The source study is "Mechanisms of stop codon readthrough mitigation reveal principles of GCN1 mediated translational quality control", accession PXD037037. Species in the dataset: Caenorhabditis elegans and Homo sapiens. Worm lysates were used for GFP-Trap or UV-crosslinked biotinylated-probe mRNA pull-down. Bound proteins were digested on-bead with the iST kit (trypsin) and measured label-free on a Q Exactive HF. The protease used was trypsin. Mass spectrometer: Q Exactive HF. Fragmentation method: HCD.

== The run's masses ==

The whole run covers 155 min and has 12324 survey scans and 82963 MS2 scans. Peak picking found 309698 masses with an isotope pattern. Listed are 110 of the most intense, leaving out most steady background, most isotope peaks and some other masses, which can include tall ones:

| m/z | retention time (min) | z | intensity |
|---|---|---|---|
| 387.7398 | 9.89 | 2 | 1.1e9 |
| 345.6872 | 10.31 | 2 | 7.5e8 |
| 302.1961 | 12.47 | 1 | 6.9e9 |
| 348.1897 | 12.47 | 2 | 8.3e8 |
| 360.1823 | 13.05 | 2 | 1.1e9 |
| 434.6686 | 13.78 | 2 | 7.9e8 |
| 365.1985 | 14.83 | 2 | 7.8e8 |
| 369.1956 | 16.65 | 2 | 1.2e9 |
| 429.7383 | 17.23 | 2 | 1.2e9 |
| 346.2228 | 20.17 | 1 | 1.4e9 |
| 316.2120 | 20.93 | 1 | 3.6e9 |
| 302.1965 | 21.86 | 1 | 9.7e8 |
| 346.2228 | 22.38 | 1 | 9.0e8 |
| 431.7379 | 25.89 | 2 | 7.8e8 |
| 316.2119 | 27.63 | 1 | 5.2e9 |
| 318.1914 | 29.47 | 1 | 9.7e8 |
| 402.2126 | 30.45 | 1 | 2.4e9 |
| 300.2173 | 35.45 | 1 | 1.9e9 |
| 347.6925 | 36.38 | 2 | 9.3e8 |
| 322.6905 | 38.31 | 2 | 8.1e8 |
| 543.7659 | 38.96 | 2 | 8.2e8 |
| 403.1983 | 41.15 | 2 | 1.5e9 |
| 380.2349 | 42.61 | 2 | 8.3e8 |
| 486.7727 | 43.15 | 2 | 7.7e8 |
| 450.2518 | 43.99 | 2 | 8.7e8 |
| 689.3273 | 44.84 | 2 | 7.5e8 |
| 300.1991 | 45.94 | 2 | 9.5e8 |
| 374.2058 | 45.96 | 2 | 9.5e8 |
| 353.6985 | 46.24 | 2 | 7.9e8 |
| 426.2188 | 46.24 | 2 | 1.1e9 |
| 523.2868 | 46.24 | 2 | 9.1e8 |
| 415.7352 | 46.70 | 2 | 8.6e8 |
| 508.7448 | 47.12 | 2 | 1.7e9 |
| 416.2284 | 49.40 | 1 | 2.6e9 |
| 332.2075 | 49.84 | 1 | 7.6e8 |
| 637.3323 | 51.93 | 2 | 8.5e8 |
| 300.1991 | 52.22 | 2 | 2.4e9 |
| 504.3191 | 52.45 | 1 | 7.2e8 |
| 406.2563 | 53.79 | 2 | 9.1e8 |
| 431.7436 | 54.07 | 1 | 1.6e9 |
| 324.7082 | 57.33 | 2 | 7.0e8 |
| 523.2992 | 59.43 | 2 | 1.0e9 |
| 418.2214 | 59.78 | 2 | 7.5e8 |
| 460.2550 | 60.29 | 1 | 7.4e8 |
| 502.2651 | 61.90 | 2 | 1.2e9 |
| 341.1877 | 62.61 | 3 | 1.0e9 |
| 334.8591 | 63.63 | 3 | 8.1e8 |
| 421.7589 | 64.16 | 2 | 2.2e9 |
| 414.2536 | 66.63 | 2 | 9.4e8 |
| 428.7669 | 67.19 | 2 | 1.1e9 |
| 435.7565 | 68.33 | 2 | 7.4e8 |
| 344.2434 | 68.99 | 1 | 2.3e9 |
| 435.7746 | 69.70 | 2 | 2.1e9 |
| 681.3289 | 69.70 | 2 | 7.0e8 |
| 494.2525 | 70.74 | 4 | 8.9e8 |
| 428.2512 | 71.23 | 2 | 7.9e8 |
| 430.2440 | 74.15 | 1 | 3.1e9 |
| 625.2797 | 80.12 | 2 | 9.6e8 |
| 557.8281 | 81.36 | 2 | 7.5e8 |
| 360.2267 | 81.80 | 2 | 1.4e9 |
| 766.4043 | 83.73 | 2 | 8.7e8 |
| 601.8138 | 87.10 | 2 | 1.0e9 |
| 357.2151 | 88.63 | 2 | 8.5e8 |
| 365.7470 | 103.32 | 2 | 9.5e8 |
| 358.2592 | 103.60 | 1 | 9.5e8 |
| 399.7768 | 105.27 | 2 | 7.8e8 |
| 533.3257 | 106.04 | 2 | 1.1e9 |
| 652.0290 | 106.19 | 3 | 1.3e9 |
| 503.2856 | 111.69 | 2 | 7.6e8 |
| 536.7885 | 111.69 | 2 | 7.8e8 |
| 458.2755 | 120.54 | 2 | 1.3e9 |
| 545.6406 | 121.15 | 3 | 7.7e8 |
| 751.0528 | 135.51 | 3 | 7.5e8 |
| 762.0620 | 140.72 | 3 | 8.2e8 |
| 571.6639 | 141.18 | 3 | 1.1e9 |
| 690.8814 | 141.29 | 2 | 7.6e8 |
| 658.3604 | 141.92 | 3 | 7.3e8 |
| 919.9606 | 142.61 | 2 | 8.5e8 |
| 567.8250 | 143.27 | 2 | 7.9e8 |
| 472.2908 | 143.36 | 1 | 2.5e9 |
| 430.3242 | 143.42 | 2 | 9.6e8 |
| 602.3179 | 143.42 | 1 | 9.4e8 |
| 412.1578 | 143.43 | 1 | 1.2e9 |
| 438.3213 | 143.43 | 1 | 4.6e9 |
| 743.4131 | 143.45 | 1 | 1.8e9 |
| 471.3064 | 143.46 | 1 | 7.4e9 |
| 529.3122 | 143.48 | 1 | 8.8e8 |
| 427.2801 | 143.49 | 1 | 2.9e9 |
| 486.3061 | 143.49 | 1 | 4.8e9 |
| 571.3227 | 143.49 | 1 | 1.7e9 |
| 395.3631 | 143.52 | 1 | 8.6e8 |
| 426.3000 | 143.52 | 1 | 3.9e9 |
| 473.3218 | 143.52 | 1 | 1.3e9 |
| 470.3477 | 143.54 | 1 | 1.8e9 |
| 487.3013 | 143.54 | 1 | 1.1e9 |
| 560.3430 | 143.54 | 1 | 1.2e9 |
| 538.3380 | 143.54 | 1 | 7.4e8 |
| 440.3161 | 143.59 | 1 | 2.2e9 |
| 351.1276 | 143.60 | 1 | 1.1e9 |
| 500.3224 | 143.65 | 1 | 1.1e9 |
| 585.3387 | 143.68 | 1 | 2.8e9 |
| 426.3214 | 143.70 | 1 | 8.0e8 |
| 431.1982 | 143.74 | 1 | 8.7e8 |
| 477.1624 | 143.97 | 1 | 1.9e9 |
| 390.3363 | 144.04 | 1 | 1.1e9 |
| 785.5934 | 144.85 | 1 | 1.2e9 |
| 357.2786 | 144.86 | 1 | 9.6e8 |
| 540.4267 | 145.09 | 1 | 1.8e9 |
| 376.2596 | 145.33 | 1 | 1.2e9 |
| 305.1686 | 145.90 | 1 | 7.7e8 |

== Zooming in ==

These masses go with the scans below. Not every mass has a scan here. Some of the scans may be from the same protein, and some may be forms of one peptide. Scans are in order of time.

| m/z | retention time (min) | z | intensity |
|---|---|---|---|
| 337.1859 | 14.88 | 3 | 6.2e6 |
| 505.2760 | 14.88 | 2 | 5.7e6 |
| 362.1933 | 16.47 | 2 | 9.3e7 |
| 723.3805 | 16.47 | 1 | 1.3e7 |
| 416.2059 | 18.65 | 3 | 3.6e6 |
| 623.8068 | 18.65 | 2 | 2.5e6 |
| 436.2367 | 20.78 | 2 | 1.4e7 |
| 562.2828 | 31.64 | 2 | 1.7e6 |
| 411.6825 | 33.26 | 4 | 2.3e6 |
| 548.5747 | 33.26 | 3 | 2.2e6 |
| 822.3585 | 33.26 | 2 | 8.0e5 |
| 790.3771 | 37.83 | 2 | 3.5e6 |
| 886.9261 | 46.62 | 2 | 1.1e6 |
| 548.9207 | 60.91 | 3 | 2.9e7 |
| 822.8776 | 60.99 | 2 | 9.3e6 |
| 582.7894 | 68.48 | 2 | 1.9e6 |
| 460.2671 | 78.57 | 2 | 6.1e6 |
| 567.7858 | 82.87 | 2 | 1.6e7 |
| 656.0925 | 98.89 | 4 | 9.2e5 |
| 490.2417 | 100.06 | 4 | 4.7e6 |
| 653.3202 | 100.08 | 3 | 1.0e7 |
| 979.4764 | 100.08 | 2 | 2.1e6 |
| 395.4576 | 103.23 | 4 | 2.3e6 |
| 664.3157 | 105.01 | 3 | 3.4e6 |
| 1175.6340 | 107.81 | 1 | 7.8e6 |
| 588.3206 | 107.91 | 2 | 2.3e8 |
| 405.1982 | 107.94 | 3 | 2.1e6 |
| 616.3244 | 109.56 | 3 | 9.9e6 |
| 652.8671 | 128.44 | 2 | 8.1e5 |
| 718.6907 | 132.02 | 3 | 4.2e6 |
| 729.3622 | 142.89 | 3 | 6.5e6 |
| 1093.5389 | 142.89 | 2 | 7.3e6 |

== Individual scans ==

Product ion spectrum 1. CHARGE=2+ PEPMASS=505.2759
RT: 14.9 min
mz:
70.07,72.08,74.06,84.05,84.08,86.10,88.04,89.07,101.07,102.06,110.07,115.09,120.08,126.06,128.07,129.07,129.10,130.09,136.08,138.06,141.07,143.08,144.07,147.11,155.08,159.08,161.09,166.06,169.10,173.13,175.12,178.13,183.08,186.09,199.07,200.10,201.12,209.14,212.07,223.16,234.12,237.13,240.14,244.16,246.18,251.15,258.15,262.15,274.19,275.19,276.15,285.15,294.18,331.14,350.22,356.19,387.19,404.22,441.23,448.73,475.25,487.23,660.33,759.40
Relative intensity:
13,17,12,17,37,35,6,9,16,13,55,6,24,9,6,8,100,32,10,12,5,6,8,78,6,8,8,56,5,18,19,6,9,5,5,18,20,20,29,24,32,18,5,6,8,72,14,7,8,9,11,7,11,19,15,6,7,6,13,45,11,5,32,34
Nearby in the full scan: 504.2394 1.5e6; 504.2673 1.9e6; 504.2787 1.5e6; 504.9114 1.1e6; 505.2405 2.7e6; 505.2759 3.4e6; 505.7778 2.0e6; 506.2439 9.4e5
Shortlist:
1. IHVGQAQEK	0.99
Peak labels: y1 at 147.11, y2 at 276.15, y3 at 404.22, y4 at 475.25, y6 at 660.33, y7 at 759.40, y8++ at 448.73, b2 at 251.15, b3 at 350.22, y1-H2O at 129.10, y1-NH3 at 130.09, y2-H2O at 258.15, y3-NH3 at 387.19, a2 at 223.16, GQ internal at 186.09, QA internal at 200.10, HV-CO internal at 209.14, HV internal at 237.13, VGQ internal at 285.15, VGQA internal at 356.19, imm. V at 72.08, imm. E-H2O at 84.05, imm. K-NH3 at 84.08, imm. L/I at 86.10, imm. Q at 101.07, imm. E at 102.06, imm. H at 110.07

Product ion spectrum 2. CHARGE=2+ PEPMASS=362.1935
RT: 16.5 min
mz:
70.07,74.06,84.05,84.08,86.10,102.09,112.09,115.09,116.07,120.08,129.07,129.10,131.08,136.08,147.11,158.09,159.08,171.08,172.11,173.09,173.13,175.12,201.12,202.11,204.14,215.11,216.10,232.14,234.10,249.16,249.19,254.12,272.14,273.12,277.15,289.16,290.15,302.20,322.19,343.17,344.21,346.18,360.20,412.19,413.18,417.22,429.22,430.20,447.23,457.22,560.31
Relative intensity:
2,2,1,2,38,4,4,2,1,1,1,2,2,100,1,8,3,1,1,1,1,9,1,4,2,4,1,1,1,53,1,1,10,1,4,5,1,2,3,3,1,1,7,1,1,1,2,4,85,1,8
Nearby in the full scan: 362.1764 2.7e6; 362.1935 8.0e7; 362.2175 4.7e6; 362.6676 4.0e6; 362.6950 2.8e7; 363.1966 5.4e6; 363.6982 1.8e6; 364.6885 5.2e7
Shortlist:
1. YISAGGR	0.99
Peak labels: y1 at 175.12, y3 at 289.16, y4 at 360.20, y5 at 447.23, y6 at 560.31, b2 at 277.15, y1-NH3 at 158.09, y2-NH3 at 215.11, y3-NH3 at 272.14, y4-NH3 at 343.17, y5-H2O at 429.22, y5-NH3 at 430.20, b3-H2O at 346.18, a2 at 249.16, AG internal at 129.07, SA-CO internal at 131.08, SA internal at 159.08, IS-CO internal at 173.13, IS internal at 201.12, SAG internal at 216.10, SAGG internal at 273.12, imm. L/I at 86.10, imm. R-NH3 at 112.09, imm. Y at 136.08

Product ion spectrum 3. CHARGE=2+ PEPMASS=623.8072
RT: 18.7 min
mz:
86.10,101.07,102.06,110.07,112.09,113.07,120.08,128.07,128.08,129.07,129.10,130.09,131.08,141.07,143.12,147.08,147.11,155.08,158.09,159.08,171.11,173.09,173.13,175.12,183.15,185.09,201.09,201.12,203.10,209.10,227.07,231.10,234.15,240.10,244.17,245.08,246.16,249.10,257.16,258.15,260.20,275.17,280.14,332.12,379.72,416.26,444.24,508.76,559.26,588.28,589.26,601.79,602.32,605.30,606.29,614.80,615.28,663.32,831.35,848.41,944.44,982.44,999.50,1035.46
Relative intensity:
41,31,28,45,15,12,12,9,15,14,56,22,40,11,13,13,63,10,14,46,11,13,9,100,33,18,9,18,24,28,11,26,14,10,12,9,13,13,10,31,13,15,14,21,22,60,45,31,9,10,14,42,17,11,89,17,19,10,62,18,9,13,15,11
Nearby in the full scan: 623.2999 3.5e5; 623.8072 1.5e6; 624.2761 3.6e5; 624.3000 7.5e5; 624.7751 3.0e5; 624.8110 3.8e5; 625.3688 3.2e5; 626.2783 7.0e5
Shortlist:
1. TEEERADIQR	0.99
Peak labels: y1 at 175.12, y3 at 416.26, y5 at 602.32, y6++ at 379.72, y7++ at 444.24, y8++ at 508.76, b2 at 231.10, b7 at 831.35, b8 at 944.44, y1-NH3 at 158.09, y8-NH3 at 999.50, a2 at 203.10, prec-H2O++ at 614.80, prec-NH3++ at 615.28, imm. L/I at 86.10, imm. Q at 101.07, imm. E at 102.06, imm. R-NH3 at 112.09

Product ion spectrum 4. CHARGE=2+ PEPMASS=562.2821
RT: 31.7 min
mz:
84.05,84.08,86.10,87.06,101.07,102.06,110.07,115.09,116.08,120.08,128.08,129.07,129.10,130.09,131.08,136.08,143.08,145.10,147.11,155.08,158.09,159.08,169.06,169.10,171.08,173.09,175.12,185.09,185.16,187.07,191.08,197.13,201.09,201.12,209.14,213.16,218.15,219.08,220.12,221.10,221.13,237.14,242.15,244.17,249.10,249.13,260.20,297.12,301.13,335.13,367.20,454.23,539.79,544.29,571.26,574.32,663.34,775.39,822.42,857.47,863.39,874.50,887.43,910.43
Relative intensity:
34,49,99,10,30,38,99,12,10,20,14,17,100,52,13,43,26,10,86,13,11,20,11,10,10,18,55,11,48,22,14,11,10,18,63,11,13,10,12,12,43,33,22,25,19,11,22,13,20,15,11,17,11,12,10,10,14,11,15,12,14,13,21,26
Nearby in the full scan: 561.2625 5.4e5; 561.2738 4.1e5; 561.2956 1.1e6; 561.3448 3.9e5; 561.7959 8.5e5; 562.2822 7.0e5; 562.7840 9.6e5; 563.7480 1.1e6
Shortlist:
1. HVGNYVSGYK	0.99
Peak labels: y1 at 147.11, y3 at 367.20, y4 at 454.23, y8 at 887.43, b2 at 237.14, b5 at 571.26, y1-H2O at 129.10, y1-NH3 at 130.09, a2 at 209.14, GNY internal at 335.13, imm. K-NH3 at 84.08, imm. N at 87.06, imm. H at 110.07, imm. Y at 136.08

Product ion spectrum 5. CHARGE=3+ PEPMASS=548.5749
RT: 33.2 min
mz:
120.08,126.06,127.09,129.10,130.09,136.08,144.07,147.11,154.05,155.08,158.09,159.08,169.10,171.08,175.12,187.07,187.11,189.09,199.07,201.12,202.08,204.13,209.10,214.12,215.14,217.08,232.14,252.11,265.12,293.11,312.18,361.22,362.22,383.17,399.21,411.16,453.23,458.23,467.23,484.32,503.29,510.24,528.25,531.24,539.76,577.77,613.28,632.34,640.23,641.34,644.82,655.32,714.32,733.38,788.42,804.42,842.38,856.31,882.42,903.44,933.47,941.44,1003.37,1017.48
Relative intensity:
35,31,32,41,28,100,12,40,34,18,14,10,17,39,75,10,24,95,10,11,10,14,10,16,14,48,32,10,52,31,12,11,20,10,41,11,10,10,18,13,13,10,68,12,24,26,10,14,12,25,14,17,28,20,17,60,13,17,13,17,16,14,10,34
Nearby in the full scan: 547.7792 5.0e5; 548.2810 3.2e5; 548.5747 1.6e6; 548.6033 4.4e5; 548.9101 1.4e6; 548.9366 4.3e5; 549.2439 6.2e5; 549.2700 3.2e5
Shortlist:
1. SEDSAHNDFIESHR	0.99
Peak labels: y1 at 175.12, y2 at 312.18, y3 at 399.21, y4 at 528.25, y5 at 641.34, y7 at 903.44, y8 at 1017.48, y9++ at 577.77, y10++ at 613.28, y12++ at 714.32, b2 at 217.08, b8 at 856.31, b9 at 1003.37, y1-NH3 at 158.09, y4-H2O at 510.24, b2-H2O at 199.07, a2 at 189.09, DSAH internal at 411.16, imm. F at 120.08

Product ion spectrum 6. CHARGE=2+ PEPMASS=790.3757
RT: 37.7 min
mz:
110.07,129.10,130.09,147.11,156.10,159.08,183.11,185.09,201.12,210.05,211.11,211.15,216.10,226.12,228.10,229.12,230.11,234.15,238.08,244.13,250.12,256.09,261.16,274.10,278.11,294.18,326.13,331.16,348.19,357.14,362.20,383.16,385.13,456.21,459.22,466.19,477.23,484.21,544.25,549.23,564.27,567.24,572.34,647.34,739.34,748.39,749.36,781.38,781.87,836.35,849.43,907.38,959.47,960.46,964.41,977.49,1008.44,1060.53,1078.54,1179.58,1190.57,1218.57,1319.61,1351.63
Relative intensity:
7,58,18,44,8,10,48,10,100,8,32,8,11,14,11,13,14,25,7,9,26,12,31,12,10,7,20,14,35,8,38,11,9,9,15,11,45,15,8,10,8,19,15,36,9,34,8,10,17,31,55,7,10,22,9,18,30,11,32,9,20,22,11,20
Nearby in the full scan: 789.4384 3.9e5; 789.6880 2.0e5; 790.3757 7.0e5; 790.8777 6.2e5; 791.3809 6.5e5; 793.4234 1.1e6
Shortlist: unidentified

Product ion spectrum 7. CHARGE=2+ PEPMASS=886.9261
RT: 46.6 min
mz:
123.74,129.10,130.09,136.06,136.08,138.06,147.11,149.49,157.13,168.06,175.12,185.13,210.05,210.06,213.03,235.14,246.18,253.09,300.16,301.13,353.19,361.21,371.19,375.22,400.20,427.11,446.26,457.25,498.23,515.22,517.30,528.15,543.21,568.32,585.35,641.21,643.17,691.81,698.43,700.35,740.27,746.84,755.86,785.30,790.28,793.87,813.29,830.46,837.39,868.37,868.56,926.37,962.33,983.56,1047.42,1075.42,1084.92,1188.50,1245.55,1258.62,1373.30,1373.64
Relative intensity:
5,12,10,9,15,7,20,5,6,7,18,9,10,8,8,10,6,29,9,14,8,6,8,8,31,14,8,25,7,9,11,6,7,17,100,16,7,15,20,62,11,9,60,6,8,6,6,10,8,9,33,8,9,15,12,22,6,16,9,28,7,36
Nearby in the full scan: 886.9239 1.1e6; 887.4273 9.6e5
Shortlist:
1. VYHDC[Carbamidomethyl]DDGIIPGQRK	0.99
Peak labels: y1 at 147.11, y5 at 585.35, y6 at 698.43, y9 at 983.56, y11 at 1258.62, y12 at 1373.64, y13++ at 755.86, y14++ at 837.39, b3 at 400.20, b4 at 515.22, b6 at 790.28, b8 at 962.33, b9 at 1075.42, b10 at 1188.50, y1-H2O at 129.10, y1-NH3 at 130.09, y5-NH3 at 568.32, y13-H2O++ at 746.84, a2 at 235.14, a9 at 1047.42, HD internal at 253.09, YH internal at 301.13, HDC[Carbamidomethyl]D internal at 528.15, imm. Y at 136.08

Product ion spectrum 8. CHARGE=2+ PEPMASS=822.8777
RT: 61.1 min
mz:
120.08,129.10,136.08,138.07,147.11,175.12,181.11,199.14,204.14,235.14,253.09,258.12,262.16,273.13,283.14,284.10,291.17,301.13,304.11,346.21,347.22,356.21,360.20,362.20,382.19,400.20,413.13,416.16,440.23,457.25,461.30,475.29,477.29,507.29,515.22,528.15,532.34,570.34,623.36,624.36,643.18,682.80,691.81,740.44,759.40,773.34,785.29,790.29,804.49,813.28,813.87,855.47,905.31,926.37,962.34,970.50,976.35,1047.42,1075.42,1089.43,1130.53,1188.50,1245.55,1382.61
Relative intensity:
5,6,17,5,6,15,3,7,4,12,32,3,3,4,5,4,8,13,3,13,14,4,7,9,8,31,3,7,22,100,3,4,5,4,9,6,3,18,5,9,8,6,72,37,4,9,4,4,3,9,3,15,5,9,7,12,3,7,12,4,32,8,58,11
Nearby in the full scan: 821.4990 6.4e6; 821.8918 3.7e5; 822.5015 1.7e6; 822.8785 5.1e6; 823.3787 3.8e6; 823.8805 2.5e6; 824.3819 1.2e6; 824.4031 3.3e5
Compared with scan 7, the neutral mass is about 128.10 Da lighter. Recurring here: scan 7's b3, b4, b6, b8, b9 and b10. Moved by the same mass: scan 7's y5 to 457.25 (y4 here), y6 to 570.34 (y5 here), y9 to 855.47 (y8 here), y11 to 1130.53 (y10 here), y12 to 1245.55 (y11 here).
Shortlist:
1. VYHDC[Carbamidomethyl]DDGIIPGQR	0.99
Peak labels: y1 at 175.12, y3 at 360.20, y4 at 457.25, y5 at 570.34, y7 at 740.44, y8 at 855.47, y9 at 970.50, y10 at 1130.53, y11 at 1245.55, y12 at 1382.61, y12++ at 691.81, y13++ at 773.34, b3 at 400.20, b4 at 515.22, b6 at 790.29, b7 at 905.31, b8 at 962.34, b9 at 1075.42, b10 at 1188.50, y4-NH3 at 440.23, y12-H2O++ at 682.80, b3-H2O at 382.19, a2 at 235.14, a9 at 1047.42, prec-H2O++ at 813.87, HD internal at 253.09, YH-CO internal at 273.13, PGQ internal at 283.14, YH internal at 301.13, HDC[Carbamidomethyl] internal at 413.13, YHD internal at 416.16, HDC[Carbamidomethyl]D internal at 528.15, imm. Y at 136.08

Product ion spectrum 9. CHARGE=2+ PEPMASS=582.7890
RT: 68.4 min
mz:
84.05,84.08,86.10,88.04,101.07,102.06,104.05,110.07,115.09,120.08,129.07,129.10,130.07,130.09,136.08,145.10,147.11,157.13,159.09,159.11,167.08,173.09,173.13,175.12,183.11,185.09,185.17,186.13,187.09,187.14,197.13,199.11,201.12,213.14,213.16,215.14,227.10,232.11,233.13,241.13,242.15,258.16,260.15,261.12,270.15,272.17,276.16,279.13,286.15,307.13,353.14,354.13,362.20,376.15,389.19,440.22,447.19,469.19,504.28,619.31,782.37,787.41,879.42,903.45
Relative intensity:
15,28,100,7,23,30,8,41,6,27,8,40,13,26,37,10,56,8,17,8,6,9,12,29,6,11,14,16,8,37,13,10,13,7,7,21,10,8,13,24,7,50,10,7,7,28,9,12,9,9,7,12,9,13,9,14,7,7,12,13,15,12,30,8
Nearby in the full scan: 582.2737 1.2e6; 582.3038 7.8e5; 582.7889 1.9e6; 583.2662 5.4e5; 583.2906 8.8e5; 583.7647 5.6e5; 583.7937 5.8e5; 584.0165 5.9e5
Shortlist:
1. WVPYDAASQK	0.99
Peak labels: y1 at 147.11, y3 at 362.20, y5 at 504.28, y6 at 619.31, y7 at 782.37, y8 at 879.42, y8++ at 440.22, b2 at 286.15, y1-H2O at 129.10, y1-NH3 at 130.09, a2 at 258.16, PYD internal at 376.15, PYDA internal at 447.19, imm. Q-NH3 at 84.05, imm. K-NH3 at 84.08, imm. D at 88.04, imm. Q at 101.07, imm. Y at 136.08, imm. W at 159.09

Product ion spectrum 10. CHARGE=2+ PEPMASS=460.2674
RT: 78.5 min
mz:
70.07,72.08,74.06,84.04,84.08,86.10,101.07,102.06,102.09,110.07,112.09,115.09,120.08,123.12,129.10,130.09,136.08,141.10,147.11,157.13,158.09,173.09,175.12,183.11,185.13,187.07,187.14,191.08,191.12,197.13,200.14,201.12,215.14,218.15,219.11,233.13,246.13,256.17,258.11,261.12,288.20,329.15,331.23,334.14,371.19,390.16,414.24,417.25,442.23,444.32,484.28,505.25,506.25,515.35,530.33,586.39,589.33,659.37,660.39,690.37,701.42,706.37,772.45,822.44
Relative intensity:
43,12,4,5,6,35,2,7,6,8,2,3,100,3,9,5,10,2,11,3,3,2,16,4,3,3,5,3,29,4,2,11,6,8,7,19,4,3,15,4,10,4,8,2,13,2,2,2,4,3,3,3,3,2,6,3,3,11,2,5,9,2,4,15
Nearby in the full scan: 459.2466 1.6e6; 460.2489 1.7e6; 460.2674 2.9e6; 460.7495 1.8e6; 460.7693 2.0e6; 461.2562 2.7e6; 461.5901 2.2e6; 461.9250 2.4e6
Shortlist:
1. FADAALIAK	0.99
Peak labels: y1 at 147.11, y2 at 218.15, y3 at 331.23, y4 at 444.32, y5 at 515.35, y6 at 586.39, y7 at 701.42, y8 at 772.45, b2 at 219.11, b3 at 334.14, y1-H2O at 129.10, y1-NH3 at 130.09, y2-H2O at 200.14, y2-NH3 at 201.12, a2 at 191.12, AL-CO internal at 157.13, AL internal at 185.13, AD internal at 187.07, AAL internal at 256.17, ADA internal at 258.11, ADAA internal at 329.15, DAAL internal at 371.19, imm. K-NH3 at 84.08, imm. L/I at 86.10, imm. F at 120.08

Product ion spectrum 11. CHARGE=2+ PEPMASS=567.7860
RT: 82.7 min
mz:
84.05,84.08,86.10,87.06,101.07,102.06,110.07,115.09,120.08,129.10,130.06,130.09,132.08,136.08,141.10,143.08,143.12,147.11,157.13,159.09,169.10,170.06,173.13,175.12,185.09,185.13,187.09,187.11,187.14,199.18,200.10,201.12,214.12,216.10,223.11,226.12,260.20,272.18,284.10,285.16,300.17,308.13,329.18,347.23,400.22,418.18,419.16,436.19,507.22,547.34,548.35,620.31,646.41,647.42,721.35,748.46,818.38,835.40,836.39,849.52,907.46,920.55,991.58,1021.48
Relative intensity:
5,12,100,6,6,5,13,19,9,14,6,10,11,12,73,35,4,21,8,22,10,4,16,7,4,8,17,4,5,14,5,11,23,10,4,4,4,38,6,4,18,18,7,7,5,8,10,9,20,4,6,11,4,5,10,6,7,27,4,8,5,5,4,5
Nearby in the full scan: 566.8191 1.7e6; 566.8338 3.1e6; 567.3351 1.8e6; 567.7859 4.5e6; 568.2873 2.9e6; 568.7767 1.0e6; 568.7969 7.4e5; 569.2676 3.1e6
Shortlist: no confident match

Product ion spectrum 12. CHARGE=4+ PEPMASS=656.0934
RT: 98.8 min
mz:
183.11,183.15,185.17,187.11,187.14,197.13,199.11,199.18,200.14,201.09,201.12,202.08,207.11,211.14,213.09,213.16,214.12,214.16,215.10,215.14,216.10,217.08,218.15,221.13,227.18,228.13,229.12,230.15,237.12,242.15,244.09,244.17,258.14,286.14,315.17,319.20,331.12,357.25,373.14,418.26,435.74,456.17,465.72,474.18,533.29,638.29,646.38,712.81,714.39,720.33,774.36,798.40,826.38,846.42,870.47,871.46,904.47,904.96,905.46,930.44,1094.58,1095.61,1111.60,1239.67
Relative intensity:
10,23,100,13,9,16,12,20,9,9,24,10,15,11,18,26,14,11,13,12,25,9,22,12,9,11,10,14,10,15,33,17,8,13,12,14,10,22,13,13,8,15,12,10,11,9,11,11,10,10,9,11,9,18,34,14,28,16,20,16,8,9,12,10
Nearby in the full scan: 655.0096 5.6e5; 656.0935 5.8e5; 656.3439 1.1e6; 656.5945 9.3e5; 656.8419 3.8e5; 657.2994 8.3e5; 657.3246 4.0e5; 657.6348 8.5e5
Shortlist:
1. IVNEETKPDDQIQQISHLDVTAK	0.90
Peak labels: y2 at 218.15, y3 at 319.20, y4 at 418.26, y5 at 533.29, y6 at 646.38, y8 at 870.47, y8++ at 435.74, y10 at 1111.60, y11 at 1239.67, y16++ at 904.47, b2 at 213.16, y2-H2O at 200.14, y2-NH3 at 201.12, y5-H2O++ at 258.14, y10-NH3 at 1094.58, a2 at 185.17, NEE internal at 373.14, PDDQ internal at 456.17, NEET internal at 474.18

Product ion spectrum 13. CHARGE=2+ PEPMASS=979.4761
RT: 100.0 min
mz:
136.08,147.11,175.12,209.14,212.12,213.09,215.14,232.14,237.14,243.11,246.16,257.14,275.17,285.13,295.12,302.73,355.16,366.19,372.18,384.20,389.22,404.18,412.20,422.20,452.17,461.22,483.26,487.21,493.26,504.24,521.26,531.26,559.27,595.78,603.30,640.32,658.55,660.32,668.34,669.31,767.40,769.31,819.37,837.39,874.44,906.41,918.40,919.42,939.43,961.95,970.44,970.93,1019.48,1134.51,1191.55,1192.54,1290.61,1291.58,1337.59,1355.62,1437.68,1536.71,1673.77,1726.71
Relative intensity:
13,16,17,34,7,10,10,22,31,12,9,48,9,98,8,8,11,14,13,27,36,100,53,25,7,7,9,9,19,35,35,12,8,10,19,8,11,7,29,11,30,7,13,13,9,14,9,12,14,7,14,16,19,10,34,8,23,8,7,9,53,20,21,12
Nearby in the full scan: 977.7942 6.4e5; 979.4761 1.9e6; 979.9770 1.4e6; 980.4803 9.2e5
Shortlist:
1. HFHVFVGDLSSEVDNQK	0.99
Peak labels: y1 at 147.11, y2 at 275.17, y3 at 389.22, y4 at 504.24, y5 at 603.30, y7 at 819.37, y8 at 906.41, y9 at 1019.48, y10 at 1134.51, y11 at 1191.55, y12 at 1290.61, y13 at 1437.68, b2 at 285.13, b3 at 422.20, b4 at 521.26, b5 at 668.34, b6 at 767.40, b8 at 939.43, b12 at 1355.62, y3-NH3 at 372.18, y4-NH3 at 487.21, y10-NH3++ at 559.27, b3-H2O at 404.18, b8-H2O++ at 461.22, b12-H2O at 1337.59, b12-H2O++ at 669.31, a2 at 257.14, a4 at 493.26, HV-CO internal at 209.14, HV internal at 237.14, NQ internal at 243.11, FHV internal at 384.20

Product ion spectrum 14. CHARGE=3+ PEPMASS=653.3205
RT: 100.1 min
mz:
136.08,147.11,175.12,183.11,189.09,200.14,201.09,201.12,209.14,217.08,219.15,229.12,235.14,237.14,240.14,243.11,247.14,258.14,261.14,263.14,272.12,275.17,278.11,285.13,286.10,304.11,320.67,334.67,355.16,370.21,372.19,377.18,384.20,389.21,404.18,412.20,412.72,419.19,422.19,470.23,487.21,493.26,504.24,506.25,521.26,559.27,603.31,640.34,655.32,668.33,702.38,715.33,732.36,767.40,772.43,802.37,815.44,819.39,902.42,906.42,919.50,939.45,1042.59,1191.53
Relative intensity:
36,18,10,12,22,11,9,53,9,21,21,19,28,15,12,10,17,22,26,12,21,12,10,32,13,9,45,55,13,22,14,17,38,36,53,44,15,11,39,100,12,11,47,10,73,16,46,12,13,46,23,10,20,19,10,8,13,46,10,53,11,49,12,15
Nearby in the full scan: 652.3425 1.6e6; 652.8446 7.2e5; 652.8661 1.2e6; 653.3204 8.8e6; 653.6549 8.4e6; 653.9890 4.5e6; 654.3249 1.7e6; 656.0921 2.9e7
Same neutral mass as scan 13, in a different charge state and at about the same time. Shared peaks include that scan's b8, y1, y2, y3, y4, y5, y7 and y8.
Shortlist:
1. HFHVFVGDLSSEVDNQK	0.99
Peak labels: y1 at 147.11, y2 at 275.17, y3 at 389.21, y4 at 504.24, y5 at 603.31, y6 at 732.36, y7 at 819.39, y8 at 906.42, b2 at 285.13, b3 at 422.19, b4 at 521.26, b4++ at 261.14, b5 at 668.33, b5++ at 334.67, b6 at 767.40, b6++ at 384.20, b7++ at 412.72, b8 at 939.45, b8++ at 470.23, y2-NH3 at 258.14, y3-NH3 at 372.19, y4-NH3 at 487.21, y6-NH3 at 715.33, b3-H2O at 404.18, a4 at 493.26, a5 at 640.34, LS-H2O internal at 183.11, SE-CO internal at 189.09, LS internal at 201.12, HV-CO internal at 209.14, SE internal at 217.08, VF-CO internal at 219.15, DL internal at 229.12, HV internal at 237.14, NQ internal at 243.11, VF internal at 247.14, VGD internal at 272.12, SSE-H2O internal at 286.10, SSE internal at 304.11, FVGD internal at 419.19

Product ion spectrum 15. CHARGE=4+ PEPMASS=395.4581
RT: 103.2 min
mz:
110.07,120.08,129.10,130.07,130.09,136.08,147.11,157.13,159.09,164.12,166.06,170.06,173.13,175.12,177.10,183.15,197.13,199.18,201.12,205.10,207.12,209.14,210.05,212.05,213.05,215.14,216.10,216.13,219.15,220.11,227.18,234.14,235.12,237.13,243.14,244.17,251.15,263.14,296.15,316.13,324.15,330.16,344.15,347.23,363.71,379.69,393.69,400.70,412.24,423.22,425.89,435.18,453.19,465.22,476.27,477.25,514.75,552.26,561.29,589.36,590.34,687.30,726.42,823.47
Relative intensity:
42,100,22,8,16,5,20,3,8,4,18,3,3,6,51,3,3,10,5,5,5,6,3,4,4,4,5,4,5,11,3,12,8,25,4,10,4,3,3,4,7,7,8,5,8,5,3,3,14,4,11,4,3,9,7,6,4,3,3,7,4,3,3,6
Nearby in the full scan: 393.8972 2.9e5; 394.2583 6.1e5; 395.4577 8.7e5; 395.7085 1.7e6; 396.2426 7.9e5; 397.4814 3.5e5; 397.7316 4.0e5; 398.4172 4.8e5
Shortlist:
1. GFVHWEPHLEISK	0.99
Peak labels: y1 at 147.11, y2 at 234.14, y3 at 347.23, y4 at 476.27, y5 at 589.36, y6 at 726.42, y6++ at 363.71, y7 at 823.47, y7++ at 412.24, y10+++ at 425.89, b2 at 205.10, y1-H2O at 129.10, y1-NH3 at 130.09, y2-H2O at 216.13, y9-NH3++ at 561.29, b4-H2O at 423.22, a2 at 177.10, IS-CO internal at 173.13, IS internal at 201.12, PH-CO internal at 207.12, VH-CO internal at 209.14, LE-CO internal at 215.14, PH internal at 235.12, VH internal at 237.13, LE internal at 243.14, HL internal at 251.15, HW-CO internal at 296.15, WE internal at 316.13, HW internal at 324.15, HWE-H2O internal at 435.18, HWE internal at 453.19, EPHL internal at 477.25, VHWE internal at 552.26, imm. H at 110.07, imm. F at 120.08, imm. W at 159.09

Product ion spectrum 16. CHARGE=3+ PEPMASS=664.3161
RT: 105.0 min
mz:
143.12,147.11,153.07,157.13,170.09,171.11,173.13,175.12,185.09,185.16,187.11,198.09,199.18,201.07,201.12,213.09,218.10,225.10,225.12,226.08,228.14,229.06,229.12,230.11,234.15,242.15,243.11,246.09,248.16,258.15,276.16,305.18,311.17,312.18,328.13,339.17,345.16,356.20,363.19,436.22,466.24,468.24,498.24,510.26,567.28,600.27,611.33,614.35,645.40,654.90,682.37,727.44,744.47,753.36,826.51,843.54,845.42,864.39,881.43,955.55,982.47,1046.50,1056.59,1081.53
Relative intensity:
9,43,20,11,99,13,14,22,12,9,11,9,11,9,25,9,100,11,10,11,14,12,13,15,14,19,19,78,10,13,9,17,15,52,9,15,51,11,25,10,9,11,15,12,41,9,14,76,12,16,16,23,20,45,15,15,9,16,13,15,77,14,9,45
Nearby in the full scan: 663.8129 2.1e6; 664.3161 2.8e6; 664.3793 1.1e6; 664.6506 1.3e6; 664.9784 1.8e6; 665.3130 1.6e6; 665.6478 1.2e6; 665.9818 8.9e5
Shortlist:
1. LQDSC[Carbamidomethyl]IDLSNYAIADHR	0.90
Peak labels: y1 at 175.12, y2 at 312.18, y4 at 498.24, y5 at 611.33, y6 at 682.37, y7 at 845.42, y9 at 1046.50, b2 at 242.15, b2-NH3 at 225.12, b3-H2O at 339.17
Probably mixed in: QNLQVVVQIASK [z=2] - y1 at 147.11, y2 at 234.15, b2 at 243.11, y3 at 305.18, b3 at 356.20, y7 at 744.47, y8 at 843.54

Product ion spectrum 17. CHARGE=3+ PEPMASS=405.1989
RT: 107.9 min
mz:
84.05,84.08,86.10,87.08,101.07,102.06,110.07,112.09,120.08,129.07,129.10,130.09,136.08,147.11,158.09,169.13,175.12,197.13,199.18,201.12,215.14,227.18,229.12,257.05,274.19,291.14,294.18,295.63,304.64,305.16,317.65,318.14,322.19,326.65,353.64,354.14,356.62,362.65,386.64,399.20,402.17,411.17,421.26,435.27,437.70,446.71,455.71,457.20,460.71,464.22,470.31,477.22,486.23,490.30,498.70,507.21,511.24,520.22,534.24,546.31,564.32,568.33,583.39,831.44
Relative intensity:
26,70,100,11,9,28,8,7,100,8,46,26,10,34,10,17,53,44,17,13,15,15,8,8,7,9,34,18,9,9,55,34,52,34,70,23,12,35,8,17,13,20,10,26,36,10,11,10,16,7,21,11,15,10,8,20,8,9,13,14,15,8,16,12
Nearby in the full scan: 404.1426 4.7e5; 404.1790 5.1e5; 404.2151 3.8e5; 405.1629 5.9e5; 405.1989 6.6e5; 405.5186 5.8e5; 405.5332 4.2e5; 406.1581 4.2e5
Shortlist:
1. C[Carbamidomethyl]RFDAELFR	0.80
Peak labels: y1 at 175.12, y2 at 322.19, y3 at 435.27, y4 at 564.32, b3 at 464.22, b7++ at 446.71, y1-NH3 at 158.09, y2-NH3 at 305.16, y4-H2O at 546.31, b7-H2O++ at 437.70, b8-H2O++ at 511.24, prec-H2O+++ at 399.20, imm. E-H2O at 84.05, imm. L/I at 86.10, imm. E at 102.06, imm. R-NH3 at 112.09, imm. F at 120.08

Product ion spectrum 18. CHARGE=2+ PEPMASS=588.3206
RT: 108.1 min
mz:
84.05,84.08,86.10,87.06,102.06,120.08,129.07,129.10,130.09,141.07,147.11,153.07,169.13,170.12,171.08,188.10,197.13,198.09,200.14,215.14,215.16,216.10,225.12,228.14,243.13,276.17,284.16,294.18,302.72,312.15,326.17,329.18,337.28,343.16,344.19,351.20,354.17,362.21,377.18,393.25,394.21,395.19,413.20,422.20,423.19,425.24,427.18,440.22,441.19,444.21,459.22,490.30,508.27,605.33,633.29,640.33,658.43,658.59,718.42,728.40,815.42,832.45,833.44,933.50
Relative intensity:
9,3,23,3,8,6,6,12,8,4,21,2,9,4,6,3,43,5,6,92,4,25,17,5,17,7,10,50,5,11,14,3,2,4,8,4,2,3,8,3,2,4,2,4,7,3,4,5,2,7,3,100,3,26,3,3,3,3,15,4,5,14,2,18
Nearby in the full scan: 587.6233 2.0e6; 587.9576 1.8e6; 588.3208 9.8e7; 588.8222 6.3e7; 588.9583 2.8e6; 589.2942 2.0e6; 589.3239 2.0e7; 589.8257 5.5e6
Shortlist:
1. ELTNIDPVFK	0.99
Peak labels: y1 at 147.11, y2 at 294.18, y3 at 393.25, y4 at 490.30, y5 at 605.33, y6 at 718.42, y7 at 832.45, y8 at 933.50, b2 at 243.13, y1-H2O at 129.10, y1-NH3 at 130.09, y2-H2O at 276.17, y7-NH3 at 815.42, b2-H2O at 225.12, b3-H2O at 326.17, b4-H2O at 440.22, b4-NH3 at 441.19, a1 at 102.06, a2 at 215.14, PV-CO internal at 169.13, TN-CO internal at 188.10, PV internal at 197.13, TN-H2O internal at 198.09, NI-CO internal at 200.14, TN internal at 216.10, NI internal at 228.14, DPV internal at 312.15, LTN internal at 329.18, NID internal at 343.16, PVF internal at 344.19, IDPV internal at 425.24, TNID internal at 444.21, DPVF internal at 459.22, imm. E-H2O at 84.05, imm. K-NH3 at 84.08, imm. L/I at 86.10, imm. N at 87.06, imm. F at 120.08

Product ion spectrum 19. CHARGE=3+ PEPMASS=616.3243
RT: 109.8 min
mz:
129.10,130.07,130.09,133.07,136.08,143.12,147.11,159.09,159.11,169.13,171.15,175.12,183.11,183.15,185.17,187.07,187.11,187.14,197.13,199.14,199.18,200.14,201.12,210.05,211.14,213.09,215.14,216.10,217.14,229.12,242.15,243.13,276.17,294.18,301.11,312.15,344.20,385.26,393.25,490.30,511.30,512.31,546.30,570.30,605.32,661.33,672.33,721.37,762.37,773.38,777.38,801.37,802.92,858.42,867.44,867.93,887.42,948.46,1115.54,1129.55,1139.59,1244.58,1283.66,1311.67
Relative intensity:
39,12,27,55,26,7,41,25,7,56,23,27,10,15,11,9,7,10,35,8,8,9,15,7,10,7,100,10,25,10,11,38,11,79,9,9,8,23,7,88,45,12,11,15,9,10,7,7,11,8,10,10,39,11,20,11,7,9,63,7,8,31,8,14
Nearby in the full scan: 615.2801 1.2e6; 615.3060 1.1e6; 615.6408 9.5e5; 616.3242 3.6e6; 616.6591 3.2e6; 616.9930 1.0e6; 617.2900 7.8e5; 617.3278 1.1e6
Against scan 18, the neutral mass is about 671.32 Da heavier. The peaks in common include scan 18's y1, y2, y3 and y4.
Shortlist:
1. LEGSERELTNIDPVFK	0.99
Peak labels: y1 at 147.11, y2 at 294.18, y3 at 393.25, y3++ at 197.13, y4 at 490.30, y14++ at 802.92, y15++ at 867.44, b2 at 243.13, b6 at 672.33, b7 at 801.37, b10 at 1129.55, y1-H2O at 129.10, y1-NH3 at 130.09, y2-H2O at 276.17, a2 at 215.14, a7 at 773.38, EG internal at 187.07, ID-CO internal at 201.12, DP internal at 213.09, TN internal at 216.10, ID internal at 229.12, DPV internal at 312.15, PVF internal at 344.20

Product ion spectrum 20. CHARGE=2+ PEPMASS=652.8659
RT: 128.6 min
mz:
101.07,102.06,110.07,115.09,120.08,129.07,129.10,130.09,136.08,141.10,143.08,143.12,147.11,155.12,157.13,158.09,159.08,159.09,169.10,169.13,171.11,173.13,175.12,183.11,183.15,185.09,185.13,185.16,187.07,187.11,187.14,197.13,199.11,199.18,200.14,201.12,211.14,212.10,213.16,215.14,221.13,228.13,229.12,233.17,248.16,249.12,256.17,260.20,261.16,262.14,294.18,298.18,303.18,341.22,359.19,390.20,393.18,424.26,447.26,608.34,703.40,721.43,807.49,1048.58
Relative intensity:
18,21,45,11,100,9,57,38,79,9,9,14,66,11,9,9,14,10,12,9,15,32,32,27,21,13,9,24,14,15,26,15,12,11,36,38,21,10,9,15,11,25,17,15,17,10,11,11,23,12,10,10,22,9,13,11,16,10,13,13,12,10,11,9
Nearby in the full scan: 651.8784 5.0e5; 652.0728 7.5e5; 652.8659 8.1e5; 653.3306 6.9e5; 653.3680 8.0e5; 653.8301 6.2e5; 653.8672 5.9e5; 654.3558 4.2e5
Shortlist:
1. IN[Deamidated]NQLINFVTK	0.75
2. INN[Deamidated]QLINFVTK	0.20
Peak labels (first sequence): y1 at 147.11, y2 at 248.16, y5 at 608.34, y6 at 721.43, b2 at 229.12, y1-H2O at 129.10, y1-NH3 at 130.09, a2 at 201.12, LIN internal at 341.22, imm. Q at 101.07, imm. F at 120.08

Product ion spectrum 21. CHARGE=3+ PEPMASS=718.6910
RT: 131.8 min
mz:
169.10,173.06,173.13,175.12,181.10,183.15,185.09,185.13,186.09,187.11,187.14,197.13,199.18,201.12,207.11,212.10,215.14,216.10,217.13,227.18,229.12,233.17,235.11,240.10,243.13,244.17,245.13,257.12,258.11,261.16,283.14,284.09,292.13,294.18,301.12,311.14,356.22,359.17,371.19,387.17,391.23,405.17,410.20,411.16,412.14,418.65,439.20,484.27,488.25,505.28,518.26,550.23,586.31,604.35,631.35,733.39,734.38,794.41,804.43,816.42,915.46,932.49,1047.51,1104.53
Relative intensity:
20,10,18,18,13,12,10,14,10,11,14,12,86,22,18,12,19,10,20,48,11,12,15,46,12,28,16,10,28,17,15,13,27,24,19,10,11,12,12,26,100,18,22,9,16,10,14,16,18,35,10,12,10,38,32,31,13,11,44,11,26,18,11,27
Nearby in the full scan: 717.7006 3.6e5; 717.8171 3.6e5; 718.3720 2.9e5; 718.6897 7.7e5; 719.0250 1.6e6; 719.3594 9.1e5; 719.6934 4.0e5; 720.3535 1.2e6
Shortlist:
1. LIEQFYQQGDQAEVNPFK	0.99
Peak labels: y2 at 294.18, y3 at 391.23, y4 at 505.28, y5 at 604.35, y6 at 733.39, y7 at 804.43, y8 at 932.49, y9 at 1047.51, y10 at 1104.53, b2 at 227.18, b3 at 356.22, b4 at 484.27, b5 at 631.35, b6 at 794.41, y4-NH3 at 488.25, y8-NH3 at 915.46, a2 at 199.18, GD internal at 173.06, QG internal at 186.09, EV-CO internal at 201.12, NP internal at 212.10, IE-CO internal at 215.14, PF-CO internal at 217.13, EV internal at 229.12, EQ-H2O internal at 240.10, IE internal at 243.13, PF internal at 245.13, QQ internal at 257.12, EQ internal at 258.11, FY-CO internal at 283.14, YQ internal at 292.13, QGD internal at 301.12, FY internal at 311.14, NPF internal at 359.17, IEQ internal at 371.19, EQF-H2O internal at 387.17, EQF internal at 405.17, QFY internal at 439.20, IEQF internal at 518.26

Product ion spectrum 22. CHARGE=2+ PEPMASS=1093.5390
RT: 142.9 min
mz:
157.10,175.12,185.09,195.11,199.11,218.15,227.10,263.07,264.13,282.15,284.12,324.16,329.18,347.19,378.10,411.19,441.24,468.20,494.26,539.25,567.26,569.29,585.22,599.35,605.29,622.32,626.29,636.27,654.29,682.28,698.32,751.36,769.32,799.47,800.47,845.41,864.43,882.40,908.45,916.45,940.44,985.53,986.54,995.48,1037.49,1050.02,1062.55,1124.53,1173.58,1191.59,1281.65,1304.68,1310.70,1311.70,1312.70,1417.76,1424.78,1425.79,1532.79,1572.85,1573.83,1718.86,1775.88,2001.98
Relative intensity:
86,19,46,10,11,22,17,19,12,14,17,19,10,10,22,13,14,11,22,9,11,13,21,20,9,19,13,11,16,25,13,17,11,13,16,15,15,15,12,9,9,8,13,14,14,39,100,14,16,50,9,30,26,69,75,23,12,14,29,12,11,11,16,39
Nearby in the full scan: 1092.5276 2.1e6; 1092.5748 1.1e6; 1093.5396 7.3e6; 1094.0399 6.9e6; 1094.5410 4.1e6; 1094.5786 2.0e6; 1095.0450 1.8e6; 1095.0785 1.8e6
Shortlist:
1. SPPEGWDLIEPTLEQFEAK	0.99
Peak labels: y2 at 218.15, y3 at 347.19, y4 at 494.26, y5 at 622.32, y6 at 751.36, y9 at 1062.55, y10 at 1191.59, y11 at 1304.68, y12 at 1417.76, y13 at 1532.79, y14 at 1718.86, y15 at 1775.88, y17 at 2001.98, y18++ at 1050.02, b2 at 185.09, b3 at 282.15, b4 at 411.19, b5 at 468.20, b6 at 654.29, b7 at 769.32, b8 at 882.40, b9 at 995.48, b10 at 1124.53, y3-H2O at 329.18, y5-NH3 at 605.29, y10-H2O at 1173.58, b3-H2O at 264.13, b6-H2O at 636.27, a2 at 157.10, a6 at 626.29, PP internal at 195.11, PT internal at 199.11, PE internal at 227.10, PEG internal at 284.12, PPE internal at 324.16, IEPT internal at 441.24, PPEGW internal at 567.26, PTLEQ internal at 569.29, PPEGWD internal at 682.28, PEGWDL internal at 698.32

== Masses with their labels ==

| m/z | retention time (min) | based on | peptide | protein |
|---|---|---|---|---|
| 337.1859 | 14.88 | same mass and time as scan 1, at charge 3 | IHVGQAQEK | pals-6 |
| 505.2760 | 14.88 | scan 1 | IHVGQAQEK | pals-6 |
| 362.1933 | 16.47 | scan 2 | YISAGGR | ttr-51 |
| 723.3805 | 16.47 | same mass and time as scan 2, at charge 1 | YISAGGR | ttr-51 |
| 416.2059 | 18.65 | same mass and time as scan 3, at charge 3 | TEEERADIQR | pals-6 |
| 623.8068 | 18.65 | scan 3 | TEEERADIQR | pals-6 |
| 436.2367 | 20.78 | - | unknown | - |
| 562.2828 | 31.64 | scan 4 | HVGNYVSGYK | frm-4 |
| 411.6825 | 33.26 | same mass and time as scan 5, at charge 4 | SEDSAHNDFIESHR | frm-4 |
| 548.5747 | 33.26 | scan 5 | SEDSAHNDFIESHR | frm-4 |
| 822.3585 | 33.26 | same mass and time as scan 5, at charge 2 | SEDSAHNDFIESHR | frm-4 |
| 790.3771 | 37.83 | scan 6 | unknown | - |
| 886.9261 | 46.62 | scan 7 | VYHDC[Carbamidomethyl]DDGIIPGQRK | ttr-51 |
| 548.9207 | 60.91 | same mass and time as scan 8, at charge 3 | VYHDC[Carbamidomethyl]DDGIIPGQR | ttr-51 |
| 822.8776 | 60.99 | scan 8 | VYHDC[Carbamidomethyl]DDGIIPGQR | ttr-51 |
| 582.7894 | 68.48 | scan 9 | WVPYDAASQK | eel-1 |
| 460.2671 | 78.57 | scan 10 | FADAALIAK | bud-31 |
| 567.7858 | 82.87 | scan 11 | unknown | - |
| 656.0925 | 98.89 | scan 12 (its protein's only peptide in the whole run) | IVNEETKPDDQIQQISHLDVTAK | droe-8 (rests on one peptide) |
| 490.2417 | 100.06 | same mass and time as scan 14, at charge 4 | HFHVFVGDLSSEVDNQK | tiar-1 |
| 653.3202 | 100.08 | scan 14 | HFHVFVGDLSSEVDNQK | tiar-1 |
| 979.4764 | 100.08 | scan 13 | HFHVFVGDLSSEVDNQK | tiar-1 |
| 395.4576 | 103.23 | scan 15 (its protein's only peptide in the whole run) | GFVHWEPHLEISK | rbc-2 (rests on one peptide) |
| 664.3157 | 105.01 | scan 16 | LQDSC[Carbamidomethyl]IDLSNYAIADHR | pals-6 |
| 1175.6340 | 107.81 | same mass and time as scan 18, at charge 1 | ELTNIDPVFK | ttr-51 |
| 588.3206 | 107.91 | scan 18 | ELTNIDPVFK | ttr-51 |
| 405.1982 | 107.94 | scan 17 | C[Carbamidomethyl]RFDAELFR (uncertain) | - |
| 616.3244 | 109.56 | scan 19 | LEGSERELTNIDPVFK | ttr-51 |
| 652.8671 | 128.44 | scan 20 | IN[Deamidated]NQLINFVTK (site uncertain) | TPM domain-containing protein (Q9XXJ4) |
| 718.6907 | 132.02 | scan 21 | LIEQFYQQGDQAEVNPFK | vit-3 |
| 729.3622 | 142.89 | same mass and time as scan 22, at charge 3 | SPPEGWDLIEPTLEQFEAK | bud-31 |
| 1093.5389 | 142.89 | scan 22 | SPPEGWDLIEPTLEQFEAK | bud-31 |

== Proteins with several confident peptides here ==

- Scans 1, 3 and 16: 3 peptides of Protein containing ALS2cr12 (ALS2CR12) signature (pals-6, O45258). These scans cover residues 60-69, 222-230 and 295-311 of its 409 residues.
- Scans 2, 7, 8, 18 and 19: 5 peptides of Transthyretin-like family protein (ttr-51, O62289). These scans cover residues 69-99 and 108-114 of its 138 residues.
- Scans 4 and 5: 2 peptides of FERM domain-containing protein (frm-4, H2KYZ7). These scans cover residues 175-184 and 630-643 of its 672 residues.
- Scans 10 and 22: 2 peptides of Protein BUD31 homolog (bud-31, P34313). These scans cover residues 13-31 and 86-94 of its 147 residues.